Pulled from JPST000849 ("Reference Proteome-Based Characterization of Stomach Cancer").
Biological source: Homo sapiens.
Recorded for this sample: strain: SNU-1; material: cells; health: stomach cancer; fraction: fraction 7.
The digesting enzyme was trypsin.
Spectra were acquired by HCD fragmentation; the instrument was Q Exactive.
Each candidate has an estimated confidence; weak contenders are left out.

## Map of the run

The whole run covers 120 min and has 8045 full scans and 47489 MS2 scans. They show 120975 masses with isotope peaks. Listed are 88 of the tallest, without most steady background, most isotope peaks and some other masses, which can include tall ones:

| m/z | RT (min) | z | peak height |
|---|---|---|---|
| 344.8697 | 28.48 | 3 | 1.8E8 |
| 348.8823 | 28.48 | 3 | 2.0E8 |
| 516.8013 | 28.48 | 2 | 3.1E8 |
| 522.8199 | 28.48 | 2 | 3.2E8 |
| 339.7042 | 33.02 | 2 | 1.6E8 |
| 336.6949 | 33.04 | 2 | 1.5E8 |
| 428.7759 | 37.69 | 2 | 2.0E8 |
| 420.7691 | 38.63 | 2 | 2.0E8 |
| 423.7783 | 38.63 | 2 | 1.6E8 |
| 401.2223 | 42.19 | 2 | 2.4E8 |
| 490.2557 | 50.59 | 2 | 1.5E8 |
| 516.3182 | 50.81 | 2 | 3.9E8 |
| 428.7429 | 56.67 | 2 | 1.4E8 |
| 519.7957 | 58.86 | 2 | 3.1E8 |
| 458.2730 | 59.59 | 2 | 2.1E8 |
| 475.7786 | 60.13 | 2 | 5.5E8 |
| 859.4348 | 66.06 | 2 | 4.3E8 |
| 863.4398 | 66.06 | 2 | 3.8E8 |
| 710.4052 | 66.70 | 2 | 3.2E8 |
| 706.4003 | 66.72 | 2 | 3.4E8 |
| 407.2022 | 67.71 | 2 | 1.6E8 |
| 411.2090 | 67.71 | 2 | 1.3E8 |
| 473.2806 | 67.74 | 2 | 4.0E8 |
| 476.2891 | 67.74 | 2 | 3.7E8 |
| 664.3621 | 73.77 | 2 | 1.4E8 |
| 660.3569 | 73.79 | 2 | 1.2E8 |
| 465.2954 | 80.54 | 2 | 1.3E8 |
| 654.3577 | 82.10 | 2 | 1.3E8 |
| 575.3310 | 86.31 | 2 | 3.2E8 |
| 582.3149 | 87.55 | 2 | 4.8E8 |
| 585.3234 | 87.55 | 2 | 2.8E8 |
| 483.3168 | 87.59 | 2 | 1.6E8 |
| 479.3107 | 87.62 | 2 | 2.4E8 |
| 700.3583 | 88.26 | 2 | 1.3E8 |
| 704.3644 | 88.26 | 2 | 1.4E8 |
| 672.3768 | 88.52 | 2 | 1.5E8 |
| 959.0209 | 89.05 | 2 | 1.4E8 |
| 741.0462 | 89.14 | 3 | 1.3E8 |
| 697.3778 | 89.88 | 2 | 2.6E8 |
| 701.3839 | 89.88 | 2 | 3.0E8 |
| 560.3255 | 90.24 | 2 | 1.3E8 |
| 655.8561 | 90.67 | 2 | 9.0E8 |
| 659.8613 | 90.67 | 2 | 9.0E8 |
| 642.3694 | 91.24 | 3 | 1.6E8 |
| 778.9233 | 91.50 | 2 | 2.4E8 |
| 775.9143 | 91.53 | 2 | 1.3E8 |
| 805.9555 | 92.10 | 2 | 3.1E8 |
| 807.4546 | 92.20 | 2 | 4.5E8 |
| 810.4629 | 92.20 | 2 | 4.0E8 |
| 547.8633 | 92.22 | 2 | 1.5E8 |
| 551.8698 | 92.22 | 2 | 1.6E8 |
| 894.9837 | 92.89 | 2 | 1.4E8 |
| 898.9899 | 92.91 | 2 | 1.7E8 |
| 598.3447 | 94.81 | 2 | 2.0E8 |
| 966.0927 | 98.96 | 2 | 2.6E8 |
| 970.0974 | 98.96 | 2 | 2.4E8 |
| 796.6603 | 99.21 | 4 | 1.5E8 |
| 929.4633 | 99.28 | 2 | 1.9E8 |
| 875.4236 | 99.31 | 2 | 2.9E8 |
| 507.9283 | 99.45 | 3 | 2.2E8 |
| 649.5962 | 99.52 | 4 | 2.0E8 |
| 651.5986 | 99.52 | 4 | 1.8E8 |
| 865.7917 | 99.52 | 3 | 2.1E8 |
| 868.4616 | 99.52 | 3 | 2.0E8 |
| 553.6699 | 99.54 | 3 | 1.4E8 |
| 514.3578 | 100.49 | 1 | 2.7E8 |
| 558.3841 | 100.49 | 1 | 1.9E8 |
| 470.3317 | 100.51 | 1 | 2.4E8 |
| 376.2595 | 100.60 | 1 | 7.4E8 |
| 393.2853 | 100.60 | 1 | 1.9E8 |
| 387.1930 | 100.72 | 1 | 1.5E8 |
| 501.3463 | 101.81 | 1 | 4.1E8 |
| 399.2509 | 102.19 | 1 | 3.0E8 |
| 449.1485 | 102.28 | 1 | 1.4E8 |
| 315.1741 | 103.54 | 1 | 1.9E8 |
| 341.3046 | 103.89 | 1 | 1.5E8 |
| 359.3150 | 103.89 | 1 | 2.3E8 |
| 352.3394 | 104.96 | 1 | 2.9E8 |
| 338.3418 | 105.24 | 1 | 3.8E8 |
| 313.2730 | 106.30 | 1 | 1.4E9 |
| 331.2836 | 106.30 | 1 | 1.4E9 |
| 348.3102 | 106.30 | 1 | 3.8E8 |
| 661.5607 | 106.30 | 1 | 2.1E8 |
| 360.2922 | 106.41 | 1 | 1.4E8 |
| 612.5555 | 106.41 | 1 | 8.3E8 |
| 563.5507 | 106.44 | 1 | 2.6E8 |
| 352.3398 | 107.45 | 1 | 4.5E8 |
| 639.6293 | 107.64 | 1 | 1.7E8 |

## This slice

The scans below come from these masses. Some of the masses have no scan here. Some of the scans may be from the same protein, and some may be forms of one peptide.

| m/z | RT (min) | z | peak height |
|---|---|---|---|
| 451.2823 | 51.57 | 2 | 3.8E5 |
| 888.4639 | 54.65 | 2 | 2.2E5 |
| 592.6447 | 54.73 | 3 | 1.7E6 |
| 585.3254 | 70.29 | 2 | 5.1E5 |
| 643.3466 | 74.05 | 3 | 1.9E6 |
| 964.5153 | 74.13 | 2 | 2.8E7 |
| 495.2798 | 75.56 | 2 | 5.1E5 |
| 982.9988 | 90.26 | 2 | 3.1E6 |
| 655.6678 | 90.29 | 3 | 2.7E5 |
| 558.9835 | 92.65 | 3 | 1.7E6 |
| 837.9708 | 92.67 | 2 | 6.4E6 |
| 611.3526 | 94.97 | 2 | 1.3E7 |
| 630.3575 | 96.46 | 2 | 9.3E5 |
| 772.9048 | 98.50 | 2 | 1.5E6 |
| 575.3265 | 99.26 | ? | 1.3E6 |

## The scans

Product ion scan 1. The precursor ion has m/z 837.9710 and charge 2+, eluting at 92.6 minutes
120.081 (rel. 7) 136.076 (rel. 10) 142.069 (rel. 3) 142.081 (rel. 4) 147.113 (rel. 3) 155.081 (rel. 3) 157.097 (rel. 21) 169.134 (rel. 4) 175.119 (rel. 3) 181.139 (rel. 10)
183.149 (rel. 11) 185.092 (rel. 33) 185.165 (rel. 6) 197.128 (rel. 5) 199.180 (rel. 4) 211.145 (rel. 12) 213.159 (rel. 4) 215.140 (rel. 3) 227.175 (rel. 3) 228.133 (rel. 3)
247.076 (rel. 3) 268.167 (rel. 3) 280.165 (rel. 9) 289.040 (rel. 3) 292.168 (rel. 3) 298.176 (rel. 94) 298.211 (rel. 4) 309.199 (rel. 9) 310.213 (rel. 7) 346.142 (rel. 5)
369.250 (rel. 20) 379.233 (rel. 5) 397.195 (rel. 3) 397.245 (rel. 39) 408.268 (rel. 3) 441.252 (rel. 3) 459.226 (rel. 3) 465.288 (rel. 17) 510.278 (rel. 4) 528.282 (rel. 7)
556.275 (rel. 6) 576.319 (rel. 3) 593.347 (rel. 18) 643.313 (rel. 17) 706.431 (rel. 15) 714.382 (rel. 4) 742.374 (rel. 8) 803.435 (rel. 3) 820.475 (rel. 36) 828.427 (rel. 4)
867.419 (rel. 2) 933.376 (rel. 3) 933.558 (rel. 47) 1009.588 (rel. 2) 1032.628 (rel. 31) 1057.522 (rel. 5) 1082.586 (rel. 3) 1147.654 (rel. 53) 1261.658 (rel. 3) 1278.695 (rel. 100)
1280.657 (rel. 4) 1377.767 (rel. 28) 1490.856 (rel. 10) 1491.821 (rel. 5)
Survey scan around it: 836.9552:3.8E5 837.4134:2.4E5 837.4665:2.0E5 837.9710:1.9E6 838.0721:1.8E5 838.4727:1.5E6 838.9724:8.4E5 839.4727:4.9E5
Marked peaks:
181.139 → y1
309.199 → y2
408.268 → y3
465.288 → y4
593.347 → y5
706.431 → y6
820.475 → y7
933.558 → y8
1032.628 → y9
1147.654 → y10
1278.695 → y11
1377.767 → y12
1490.856 → y13
185.092 → b2
298.176 → b3
397.245 → b4
528.282 → b5
643.313 → b6
742.374 → b7
1082.586 → b10
292.168 → y2-NH3
576.319 → y5-NH3
1261.658 → y11-NH3
280.165 → b3-H2O
379.233 → b4-H2O
510.278 → b5-H2O
157.097 → a2
369.250 → a4
714.382 → a7
183.149 → internal PL-CO
185.165 → internal LV-CO
211.145 → internal PL
213.159 → internal LV
228.133 → internal LN
247.076 → internal MD
310.213 → internal PLV
346.142 → internal VMD
441.252 → internal PLVM
459.226 → internal LVMD
Candidates, best first:
1) SPLVMDVLNIQGVQR[Label:13C(6)] (prob. 99%)

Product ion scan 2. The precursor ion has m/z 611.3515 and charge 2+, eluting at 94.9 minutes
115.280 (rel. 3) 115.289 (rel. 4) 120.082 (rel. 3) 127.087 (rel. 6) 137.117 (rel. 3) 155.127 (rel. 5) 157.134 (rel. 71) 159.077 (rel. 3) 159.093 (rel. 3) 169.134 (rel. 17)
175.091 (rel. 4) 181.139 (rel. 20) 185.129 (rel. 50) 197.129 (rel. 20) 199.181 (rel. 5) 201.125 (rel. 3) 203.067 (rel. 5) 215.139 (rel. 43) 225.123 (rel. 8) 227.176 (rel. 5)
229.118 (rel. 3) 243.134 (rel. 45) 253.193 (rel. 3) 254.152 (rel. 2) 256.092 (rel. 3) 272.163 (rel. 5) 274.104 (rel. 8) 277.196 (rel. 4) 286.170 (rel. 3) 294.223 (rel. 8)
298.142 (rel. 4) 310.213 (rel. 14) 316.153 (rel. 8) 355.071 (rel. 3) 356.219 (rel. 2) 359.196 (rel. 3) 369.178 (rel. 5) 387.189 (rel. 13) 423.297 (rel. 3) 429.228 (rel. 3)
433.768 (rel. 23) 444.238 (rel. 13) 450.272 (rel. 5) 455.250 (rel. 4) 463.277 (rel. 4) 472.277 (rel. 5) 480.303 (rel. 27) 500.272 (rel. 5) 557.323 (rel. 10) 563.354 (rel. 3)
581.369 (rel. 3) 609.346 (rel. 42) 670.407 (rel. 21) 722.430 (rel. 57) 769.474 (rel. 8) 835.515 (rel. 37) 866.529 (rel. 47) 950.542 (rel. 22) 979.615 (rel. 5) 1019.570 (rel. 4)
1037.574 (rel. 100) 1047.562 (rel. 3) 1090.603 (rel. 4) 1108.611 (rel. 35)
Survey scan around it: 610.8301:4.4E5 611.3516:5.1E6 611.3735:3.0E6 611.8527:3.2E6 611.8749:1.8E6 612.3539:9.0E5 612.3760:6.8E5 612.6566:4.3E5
Marked peaks:
181.139 → y1
294.223 → y2
480.303 → y3
609.346 → y4
722.430 → y5
835.515 → y6
950.542 → y7
1037.574 → y8
1108.611 → y9
185.129 → b2
272.163 → b3
387.189 → b4
500.272 → b5
277.196 → y2-NH3
463.277 → y3-NH3
1019.570 → y8-H2O
1090.603 → y9-H2O
254.152 → b3-H2O
369.178 → b4-H2O
157.134 → a2
359.196 → a4
472.277 → a5
159.077 → internal AS
199.181 → internal LL-CO
201.125 → internal DL-CO
203.067 → internal SD
215.139 → internal LE-CO
225.123 → internal LE-H2O
227.176 → internal LL
229.118 → internal DL
243.134 → internal LE
256.092 → internal ASD-H2O
274.104 → internal ASD
298.142 → internal SDL-H2O
316.153 → internal SDL
356.219 → internal LLE
159.093 → W immonium
Candidates, best first:
1) LASDLLEWIR[Label:13C(6)] (prob. 99%)

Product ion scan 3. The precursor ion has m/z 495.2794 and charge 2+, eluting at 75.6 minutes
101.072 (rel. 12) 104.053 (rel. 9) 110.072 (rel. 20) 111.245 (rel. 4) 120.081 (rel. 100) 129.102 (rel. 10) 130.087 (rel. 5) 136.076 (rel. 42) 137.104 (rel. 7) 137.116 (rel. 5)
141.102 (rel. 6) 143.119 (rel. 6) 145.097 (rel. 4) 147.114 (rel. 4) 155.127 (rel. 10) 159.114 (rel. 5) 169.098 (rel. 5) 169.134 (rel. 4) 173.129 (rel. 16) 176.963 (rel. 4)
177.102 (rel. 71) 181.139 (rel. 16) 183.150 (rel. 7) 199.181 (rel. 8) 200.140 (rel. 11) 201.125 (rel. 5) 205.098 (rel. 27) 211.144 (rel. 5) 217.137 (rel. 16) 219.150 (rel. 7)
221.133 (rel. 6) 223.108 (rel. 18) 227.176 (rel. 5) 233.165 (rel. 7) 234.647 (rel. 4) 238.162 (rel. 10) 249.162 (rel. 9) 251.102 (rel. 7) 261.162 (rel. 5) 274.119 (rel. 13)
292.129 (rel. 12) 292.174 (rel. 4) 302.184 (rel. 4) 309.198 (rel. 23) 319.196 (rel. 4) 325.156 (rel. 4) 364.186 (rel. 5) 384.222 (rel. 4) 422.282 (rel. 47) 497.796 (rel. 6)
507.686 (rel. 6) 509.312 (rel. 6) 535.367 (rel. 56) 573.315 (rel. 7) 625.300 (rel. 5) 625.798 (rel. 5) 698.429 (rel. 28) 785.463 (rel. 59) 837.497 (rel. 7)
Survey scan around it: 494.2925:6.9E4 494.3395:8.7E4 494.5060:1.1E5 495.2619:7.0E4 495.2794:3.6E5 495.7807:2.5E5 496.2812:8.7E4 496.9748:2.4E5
Marked peaks:
181.139 → y1
238.162 → y2
309.198 → y3
422.282 → y4
535.367 → y5
698.429 → y6
785.463 → y7
205.098 → b2
292.129 → b3
221.133 → y2-NH3
292.174 → y3-NH3
274.119 → b3-H2O
177.102 → a2
199.181 → internal LL-CO
223.108 → internal SY-CO
227.176 → internal LL
251.102 → internal SY
364.186 → internal SYL
120.081 → F immonium
136.076 → Y immonium
Candidates, best first:
1) GFSYLLAGR[Label:13C(6)] (prob. 99%)

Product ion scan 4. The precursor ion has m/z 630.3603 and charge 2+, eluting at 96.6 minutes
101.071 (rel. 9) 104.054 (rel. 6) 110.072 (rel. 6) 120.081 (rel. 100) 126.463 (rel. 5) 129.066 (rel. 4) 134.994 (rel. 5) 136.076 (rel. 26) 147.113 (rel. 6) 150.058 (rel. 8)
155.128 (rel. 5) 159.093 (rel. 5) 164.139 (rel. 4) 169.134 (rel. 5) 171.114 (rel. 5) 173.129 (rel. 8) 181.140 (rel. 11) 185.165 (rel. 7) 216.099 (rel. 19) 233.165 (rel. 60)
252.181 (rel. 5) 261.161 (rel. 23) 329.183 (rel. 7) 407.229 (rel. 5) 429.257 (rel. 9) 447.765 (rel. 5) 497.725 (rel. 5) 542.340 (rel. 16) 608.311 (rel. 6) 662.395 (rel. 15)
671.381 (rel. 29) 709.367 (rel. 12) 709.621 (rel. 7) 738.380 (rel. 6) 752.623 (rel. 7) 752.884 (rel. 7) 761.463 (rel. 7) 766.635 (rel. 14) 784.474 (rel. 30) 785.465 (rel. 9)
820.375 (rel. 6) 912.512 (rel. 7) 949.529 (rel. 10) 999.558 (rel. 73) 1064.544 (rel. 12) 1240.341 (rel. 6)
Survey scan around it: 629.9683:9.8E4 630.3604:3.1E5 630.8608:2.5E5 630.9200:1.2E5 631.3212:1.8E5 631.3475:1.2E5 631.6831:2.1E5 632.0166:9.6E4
Marked peaks:
181.140 → y1
429.257 → y3
542.340 → y4
671.381 → y5
784.474 → y6
999.558 → y8
261.161 → b2
447.765 → y7-H2O 2+
233.165 → a2
216.099 → internal SQ
329.183 → internal LSQ
101.071 → Q immonium
120.081 → F immonium
Candidates, best first:
1) FLSQLEITFR[Label:13C(6)] (prob. 99%)

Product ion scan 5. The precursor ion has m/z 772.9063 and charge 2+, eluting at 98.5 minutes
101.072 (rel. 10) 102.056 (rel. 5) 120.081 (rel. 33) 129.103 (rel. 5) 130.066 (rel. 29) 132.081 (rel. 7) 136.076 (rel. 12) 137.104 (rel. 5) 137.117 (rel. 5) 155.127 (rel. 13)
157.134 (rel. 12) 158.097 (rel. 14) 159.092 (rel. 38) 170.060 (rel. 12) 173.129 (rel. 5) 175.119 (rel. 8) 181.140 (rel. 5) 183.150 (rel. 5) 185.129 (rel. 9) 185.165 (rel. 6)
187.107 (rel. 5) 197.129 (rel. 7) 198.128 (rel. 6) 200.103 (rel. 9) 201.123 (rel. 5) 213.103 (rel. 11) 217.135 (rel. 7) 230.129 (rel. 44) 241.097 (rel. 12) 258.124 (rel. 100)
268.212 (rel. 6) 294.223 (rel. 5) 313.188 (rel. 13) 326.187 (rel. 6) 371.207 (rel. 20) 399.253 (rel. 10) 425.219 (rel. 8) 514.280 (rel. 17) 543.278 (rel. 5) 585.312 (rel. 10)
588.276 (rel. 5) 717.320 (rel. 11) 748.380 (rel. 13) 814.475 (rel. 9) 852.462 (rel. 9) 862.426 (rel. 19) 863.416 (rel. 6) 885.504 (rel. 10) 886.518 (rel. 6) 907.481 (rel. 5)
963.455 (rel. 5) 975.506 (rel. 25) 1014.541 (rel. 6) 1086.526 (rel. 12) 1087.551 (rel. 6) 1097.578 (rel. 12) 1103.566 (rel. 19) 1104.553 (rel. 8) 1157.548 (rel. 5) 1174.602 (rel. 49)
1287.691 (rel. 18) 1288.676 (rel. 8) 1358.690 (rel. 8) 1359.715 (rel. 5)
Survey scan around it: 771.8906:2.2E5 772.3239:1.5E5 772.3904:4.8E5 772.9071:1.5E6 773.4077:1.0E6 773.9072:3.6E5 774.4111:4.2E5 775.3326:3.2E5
Marked peaks:
155.127 → y1
268.212 → y2
399.253 → y3
514.280 → y4
585.312 → y5
748.380 → y6
862.426 → y7
975.506 → y8
1103.566 → y9
1174.602 → y10
1287.691 → y11
258.124 → b2
371.207 → b3
137.117 → y1-H2O
543.278 → y9-H2O 2+
230.129 → a2
157.134 → internal AI-CO
185.129 → internal AI
200.103 → internal AQ
313.188 → internal IAQ
101.072 → Q immonium
136.076 → Y immonium
159.092 → W immonium
Candidates, best first:
1) WAIAQLNYADMLK[Label:13C(6)15N(2)] (prob. 99%)

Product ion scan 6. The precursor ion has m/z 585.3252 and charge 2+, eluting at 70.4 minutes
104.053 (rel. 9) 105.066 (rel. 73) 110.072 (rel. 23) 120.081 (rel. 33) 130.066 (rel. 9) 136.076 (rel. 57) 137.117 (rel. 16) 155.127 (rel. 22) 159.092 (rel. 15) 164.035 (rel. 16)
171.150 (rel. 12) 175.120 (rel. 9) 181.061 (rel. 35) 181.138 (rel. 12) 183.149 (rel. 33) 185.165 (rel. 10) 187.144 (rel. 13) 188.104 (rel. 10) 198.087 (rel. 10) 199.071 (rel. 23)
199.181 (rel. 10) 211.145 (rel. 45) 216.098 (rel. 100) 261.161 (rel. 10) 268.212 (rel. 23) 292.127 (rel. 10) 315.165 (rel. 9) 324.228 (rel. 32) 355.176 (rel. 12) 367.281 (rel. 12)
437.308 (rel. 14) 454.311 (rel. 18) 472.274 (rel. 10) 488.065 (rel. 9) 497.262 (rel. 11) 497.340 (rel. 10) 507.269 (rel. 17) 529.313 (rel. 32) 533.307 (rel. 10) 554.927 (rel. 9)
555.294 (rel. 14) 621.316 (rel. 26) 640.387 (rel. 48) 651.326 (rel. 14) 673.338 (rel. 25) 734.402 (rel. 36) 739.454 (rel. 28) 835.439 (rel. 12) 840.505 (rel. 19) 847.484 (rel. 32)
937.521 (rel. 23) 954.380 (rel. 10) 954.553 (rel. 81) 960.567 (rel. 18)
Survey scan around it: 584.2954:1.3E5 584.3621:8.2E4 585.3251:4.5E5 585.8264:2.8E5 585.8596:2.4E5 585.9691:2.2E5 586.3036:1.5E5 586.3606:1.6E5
Marked peaks:
155.127 → y1
268.212 → y2
367.281 → y3
454.311 → y4
640.387 → y5
739.454 → y6
840.505 → y7
954.553 → y8
216.098 → b2
137.117 → y1-H2O
937.521 → y8-NH3
198.087 → b2-H2O
199.071 → b2-NH3
188.104 → a2
315.165 → internal NTV
159.092 → W immonium
Candidates, best first:
1) SQNTVWSVIK[Label:13C(6)15N(2)] (prob. 99%)

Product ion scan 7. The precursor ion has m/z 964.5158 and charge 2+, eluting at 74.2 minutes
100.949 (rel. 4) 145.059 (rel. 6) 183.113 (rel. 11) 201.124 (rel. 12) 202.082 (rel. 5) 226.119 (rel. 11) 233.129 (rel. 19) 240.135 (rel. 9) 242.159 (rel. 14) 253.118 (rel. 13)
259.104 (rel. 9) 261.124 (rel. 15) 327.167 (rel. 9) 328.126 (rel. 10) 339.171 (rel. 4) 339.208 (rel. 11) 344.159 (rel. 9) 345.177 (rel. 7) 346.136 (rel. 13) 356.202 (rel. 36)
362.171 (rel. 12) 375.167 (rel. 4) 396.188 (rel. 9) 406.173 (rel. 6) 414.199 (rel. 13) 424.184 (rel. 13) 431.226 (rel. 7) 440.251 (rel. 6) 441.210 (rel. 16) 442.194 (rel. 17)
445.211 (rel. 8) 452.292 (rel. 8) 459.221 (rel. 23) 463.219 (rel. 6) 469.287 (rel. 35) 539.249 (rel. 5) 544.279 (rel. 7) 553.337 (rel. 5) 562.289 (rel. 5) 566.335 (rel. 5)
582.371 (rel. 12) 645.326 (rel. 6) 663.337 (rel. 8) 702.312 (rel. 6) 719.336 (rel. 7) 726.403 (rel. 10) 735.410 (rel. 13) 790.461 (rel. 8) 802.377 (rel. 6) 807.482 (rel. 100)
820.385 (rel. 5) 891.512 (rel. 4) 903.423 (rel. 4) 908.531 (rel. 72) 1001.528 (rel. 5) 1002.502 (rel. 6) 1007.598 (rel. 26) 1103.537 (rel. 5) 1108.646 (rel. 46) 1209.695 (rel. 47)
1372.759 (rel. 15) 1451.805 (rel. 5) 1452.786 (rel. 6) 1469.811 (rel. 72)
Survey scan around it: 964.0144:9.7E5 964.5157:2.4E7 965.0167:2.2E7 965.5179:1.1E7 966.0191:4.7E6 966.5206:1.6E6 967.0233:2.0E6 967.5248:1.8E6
Marked peaks:
242.159 → y2
356.202 → y3
469.287 → y4
582.371 → y5
807.482 → y7
908.531 → y8
1007.598 → y9
1108.646 → y10
1209.695 → y11
1372.759 → y12
1469.811 → y13
735.410 → y13 2+
201.124 → b2
345.177 → b4
459.221 → b5
719.336 → b7
820.385 → b8
790.461 → y7-NH3
891.512 → y8-NH3
1451.805 → y13-H2O
1452.786 → y13-NH3
726.403 → y13-H2O 2+
183.113 → b2-H2O
240.135 → b3-H2O
327.167 → b4-H2O
441.210 → b5-H2O
442.194 → b5-NH3
539.249 → b6-NH3
702.312 → b7-NH3
802.377 → b8-H2O
903.423 → b9-H2O
1103.537 → b11-H2O
431.226 → a5
202.082 → internal SN
226.119 → internal PQ
233.129 → internal PY-CO
259.104 → internal GSN
261.124 → internal PY
344.159 → internal PYT-H2O
346.136 → internal SGSN
362.171 → internal PYT
375.167 → internal NPY
440.251 → internal TPQI
463.219 → internal PYTT
562.289 → internal PYTTV
566.335 → internal PQIIN
663.337 → internal PYTTVT
Candidates, best first:
1) LSGSNPYTTVTPQIINSK[Label:13C(6)15N(2)] (prob. 99%)

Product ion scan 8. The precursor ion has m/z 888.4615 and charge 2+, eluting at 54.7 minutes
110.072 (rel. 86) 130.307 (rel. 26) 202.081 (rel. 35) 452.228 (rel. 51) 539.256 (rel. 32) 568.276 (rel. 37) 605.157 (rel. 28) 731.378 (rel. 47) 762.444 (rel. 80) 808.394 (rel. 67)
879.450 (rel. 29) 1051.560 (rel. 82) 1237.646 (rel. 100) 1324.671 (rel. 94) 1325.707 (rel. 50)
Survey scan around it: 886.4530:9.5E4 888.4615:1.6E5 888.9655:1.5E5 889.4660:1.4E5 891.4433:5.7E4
Marked peaks:
762.444 → y8
1051.560 → y11
1237.646 → y13
1324.671 → y14
731.378 → y15 2+
202.081 → b2
452.228 → b4
539.256 → b5
879.450 → p-H2O 2+
110.072 → H immonium
Candidates, best first:
1) SNIHSSVMASPGGLSAVR[Label:13C(6)] (prob. 90%)

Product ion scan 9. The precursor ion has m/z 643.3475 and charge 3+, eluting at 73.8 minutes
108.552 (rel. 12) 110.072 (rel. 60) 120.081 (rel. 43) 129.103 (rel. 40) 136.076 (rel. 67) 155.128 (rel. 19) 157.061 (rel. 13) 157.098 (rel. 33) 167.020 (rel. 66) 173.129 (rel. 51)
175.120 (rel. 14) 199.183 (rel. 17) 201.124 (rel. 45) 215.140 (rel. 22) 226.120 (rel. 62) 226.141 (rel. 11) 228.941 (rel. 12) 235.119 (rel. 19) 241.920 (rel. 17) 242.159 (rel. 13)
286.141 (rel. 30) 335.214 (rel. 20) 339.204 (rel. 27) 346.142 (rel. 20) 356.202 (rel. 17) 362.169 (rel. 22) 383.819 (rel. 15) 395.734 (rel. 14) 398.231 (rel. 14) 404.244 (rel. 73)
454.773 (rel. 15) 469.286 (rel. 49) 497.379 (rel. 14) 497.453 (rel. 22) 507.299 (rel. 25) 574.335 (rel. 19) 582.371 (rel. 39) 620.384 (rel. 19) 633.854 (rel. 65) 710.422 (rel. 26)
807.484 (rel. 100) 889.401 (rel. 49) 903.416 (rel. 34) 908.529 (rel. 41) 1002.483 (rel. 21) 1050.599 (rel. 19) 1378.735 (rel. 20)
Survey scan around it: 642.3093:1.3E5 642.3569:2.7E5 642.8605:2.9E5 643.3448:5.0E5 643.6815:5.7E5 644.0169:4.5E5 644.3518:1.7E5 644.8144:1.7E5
The same neutral mass as scan 7, in a different charge state and at about the same time. Recurring here: that scan's b2, y2, y3, y4, y5, y7 and y8.
Marked peaks:
155.128 → y1
242.159 → y2
356.202 → y3
469.286 → y4
582.371 → y5
710.422 → y6
807.484 → y7
404.244 → y7 2+
908.529 → y8
454.773 → y8 2+
201.124 → b2
226.141 → y4-H2O 2+
395.734 → y7-NH3 2+
903.416 → b9-H2O
1002.483 → b10-H2O
173.129 → a2
226.120 → internal PQ
339.204 → internal PQI
362.169 → internal PYT
136.076 → Y immonium
Candidates, best first:
1) LSGSNPYTTVTPQIINSK[Label:13C(6)15N(2)] (prob. 99%)

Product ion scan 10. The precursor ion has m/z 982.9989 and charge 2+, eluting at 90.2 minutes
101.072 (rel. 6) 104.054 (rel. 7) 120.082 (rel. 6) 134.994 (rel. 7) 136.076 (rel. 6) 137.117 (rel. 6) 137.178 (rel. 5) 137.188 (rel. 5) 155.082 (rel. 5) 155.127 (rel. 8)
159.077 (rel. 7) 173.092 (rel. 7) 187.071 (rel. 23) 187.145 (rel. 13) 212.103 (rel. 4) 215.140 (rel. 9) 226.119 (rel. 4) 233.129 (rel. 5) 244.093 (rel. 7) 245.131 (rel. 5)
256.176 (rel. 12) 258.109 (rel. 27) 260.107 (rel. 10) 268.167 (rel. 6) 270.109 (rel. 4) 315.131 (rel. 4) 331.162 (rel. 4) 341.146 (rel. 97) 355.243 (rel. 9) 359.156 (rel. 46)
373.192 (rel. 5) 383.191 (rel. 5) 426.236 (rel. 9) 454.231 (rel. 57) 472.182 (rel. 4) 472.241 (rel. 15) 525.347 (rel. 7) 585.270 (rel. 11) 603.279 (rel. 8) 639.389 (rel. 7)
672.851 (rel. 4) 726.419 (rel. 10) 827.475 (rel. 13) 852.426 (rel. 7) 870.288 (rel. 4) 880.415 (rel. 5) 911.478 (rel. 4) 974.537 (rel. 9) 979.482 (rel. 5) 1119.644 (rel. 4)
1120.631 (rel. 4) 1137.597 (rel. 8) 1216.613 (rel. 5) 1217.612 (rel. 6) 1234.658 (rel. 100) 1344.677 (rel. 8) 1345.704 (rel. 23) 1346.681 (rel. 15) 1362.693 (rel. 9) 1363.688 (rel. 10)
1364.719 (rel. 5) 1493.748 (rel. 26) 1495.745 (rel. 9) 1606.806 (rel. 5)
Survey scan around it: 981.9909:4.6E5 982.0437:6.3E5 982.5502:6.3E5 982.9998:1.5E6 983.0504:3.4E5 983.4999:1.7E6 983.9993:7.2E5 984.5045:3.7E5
Marked peaks:
155.127 → y1
256.176 → y2
355.243 → y3
525.347 → y5
639.389 → y6
726.419 → y7
827.475 → y8
974.537 → y9
1137.597 → y10
1234.658 → y11
1362.693 → y12
1493.748 → y13
187.071 → b2
258.109 → b3
359.156 → b4
472.241 → b5
603.279 → b6
137.117 → y1-H2O
1217.612 → y11-NH3
1344.677 → y12-H2O
1345.704 → y12-NH3
672.851 → y12-H2O 2+
341.146 → b4-H2O
454.231 → b5-H2O
585.270 → b6-H2O
159.077 → a2
331.162 → a4
155.082 → internal AT-H2O
173.092 → internal AT
187.145 → internal TI-CO
215.140 → internal TI
226.119 → internal QP
245.131 → internal IM
260.107 → internal MQ
373.192 → internal IMQ
101.072 → Q immonium
104.054 → M immonium
120.082 → F immonium
136.076 → Y immonium
1363.688 → y12 iso1
Candidates, best first:
1) DAATIMQPYFTSNGLVTK[Label:13C(6)15N(2)] (prob. 99%)

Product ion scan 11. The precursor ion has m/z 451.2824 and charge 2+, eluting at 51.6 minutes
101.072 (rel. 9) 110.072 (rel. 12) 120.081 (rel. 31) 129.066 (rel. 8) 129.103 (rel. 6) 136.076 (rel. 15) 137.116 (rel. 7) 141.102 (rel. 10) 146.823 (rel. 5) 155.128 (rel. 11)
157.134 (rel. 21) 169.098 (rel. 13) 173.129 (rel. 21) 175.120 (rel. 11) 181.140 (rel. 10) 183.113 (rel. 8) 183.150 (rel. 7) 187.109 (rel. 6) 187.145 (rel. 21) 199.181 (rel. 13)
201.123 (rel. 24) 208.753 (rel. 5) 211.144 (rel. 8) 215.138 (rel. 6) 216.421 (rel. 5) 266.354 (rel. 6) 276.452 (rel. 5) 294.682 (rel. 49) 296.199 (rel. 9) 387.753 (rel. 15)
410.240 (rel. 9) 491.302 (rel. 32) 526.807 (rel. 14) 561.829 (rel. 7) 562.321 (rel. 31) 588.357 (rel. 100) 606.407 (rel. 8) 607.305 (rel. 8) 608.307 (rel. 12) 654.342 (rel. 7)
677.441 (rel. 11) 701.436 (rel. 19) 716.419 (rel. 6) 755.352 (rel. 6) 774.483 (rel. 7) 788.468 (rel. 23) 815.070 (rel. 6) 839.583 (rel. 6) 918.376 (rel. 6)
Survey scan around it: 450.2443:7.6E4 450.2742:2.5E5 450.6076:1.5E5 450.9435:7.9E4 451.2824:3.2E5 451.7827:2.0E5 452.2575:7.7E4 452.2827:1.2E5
Marked peaks:
181.140 → y1
491.302 → y4
588.357 → y5
294.682 → y5 2+
701.436 → y6
788.468 → y7
201.123 → b2
183.113 → b2-H2O
296.199 → b3-H2O
173.129 → a2
183.150 → internal LP-CO
211.144 → internal LP
Candidates, best first:
1) LSLPPNVR[Label:13C(6)] (prob. 99%)

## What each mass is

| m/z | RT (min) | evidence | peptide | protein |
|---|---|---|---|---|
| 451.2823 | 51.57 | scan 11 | LSLPPNVR[Label:13C(6)] | DYNC1H1 |
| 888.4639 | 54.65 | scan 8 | SNIHSSVMASPGGLSAVR[Label:13C(6)] | ANLN |
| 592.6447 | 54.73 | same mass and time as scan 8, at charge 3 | SNIHSSVMASPGGLSAVR[Label:13C(6)] | ANLN |
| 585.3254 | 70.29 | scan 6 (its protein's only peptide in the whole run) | SQNTVWSVIK[Label:13C(6)15N(2)] | SLC25A15 (rests on one peptide) |
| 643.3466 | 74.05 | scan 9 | LSGSNPYTTVTPQIINSK[Label:13C(6)15N(2)] | ACTN4 |
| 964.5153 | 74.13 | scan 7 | LSGSNPYTTVTPQIINSK[Label:13C(6)15N(2)] | ACTN4 |
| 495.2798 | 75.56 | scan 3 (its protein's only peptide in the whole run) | GFSYLLAGR[Label:13C(6)] | PEX16 (rests on one peptide) |
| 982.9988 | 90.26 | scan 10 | DAATIMQPYFTSNGLVTK[Label:13C(6)15N(2)] | DYNC1H1 |
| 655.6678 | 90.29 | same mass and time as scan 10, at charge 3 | DAATIMQPYFTSNGLVTK[Label:13C(6)15N(2)] | DYNC1H1 |
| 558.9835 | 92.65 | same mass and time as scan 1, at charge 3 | SPLVMDVLNIQGVQR[Label:13C(6)] | DYNC1H1 |
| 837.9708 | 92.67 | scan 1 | SPLVMDVLNIQGVQR[Label:13C(6)] | DYNC1H1 |
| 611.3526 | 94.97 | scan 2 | LASDLLEWIR[Label:13C(6)] | ACTN4 (or a close relative) |
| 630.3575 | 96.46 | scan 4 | FLSQLEITFR[Label:13C(6)] | ABCE1 |
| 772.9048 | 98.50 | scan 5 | WAIAQLNYADMLK[Label:13C(6)15N(2)] | DYNC1H1 |
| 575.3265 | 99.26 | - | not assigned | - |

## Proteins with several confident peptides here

- Scans 1, 5, 10 and 11: 4 peptides of Cytoplasmic dynein 1 heavy chain 1 (DYNC1H1, Q14204). These scans cover residues 1585-1599, 2333-2340, 2418-2435 and 3395-3407 of its 4646 residues.
- Scans 2, 7 and 9: 2 peptides of Alpha-actinin-4 (ACTN4, O43707). These scans cover residues 301-310 and 605-622 of its 911 residues. 1 of the peptides could also come from a close relative.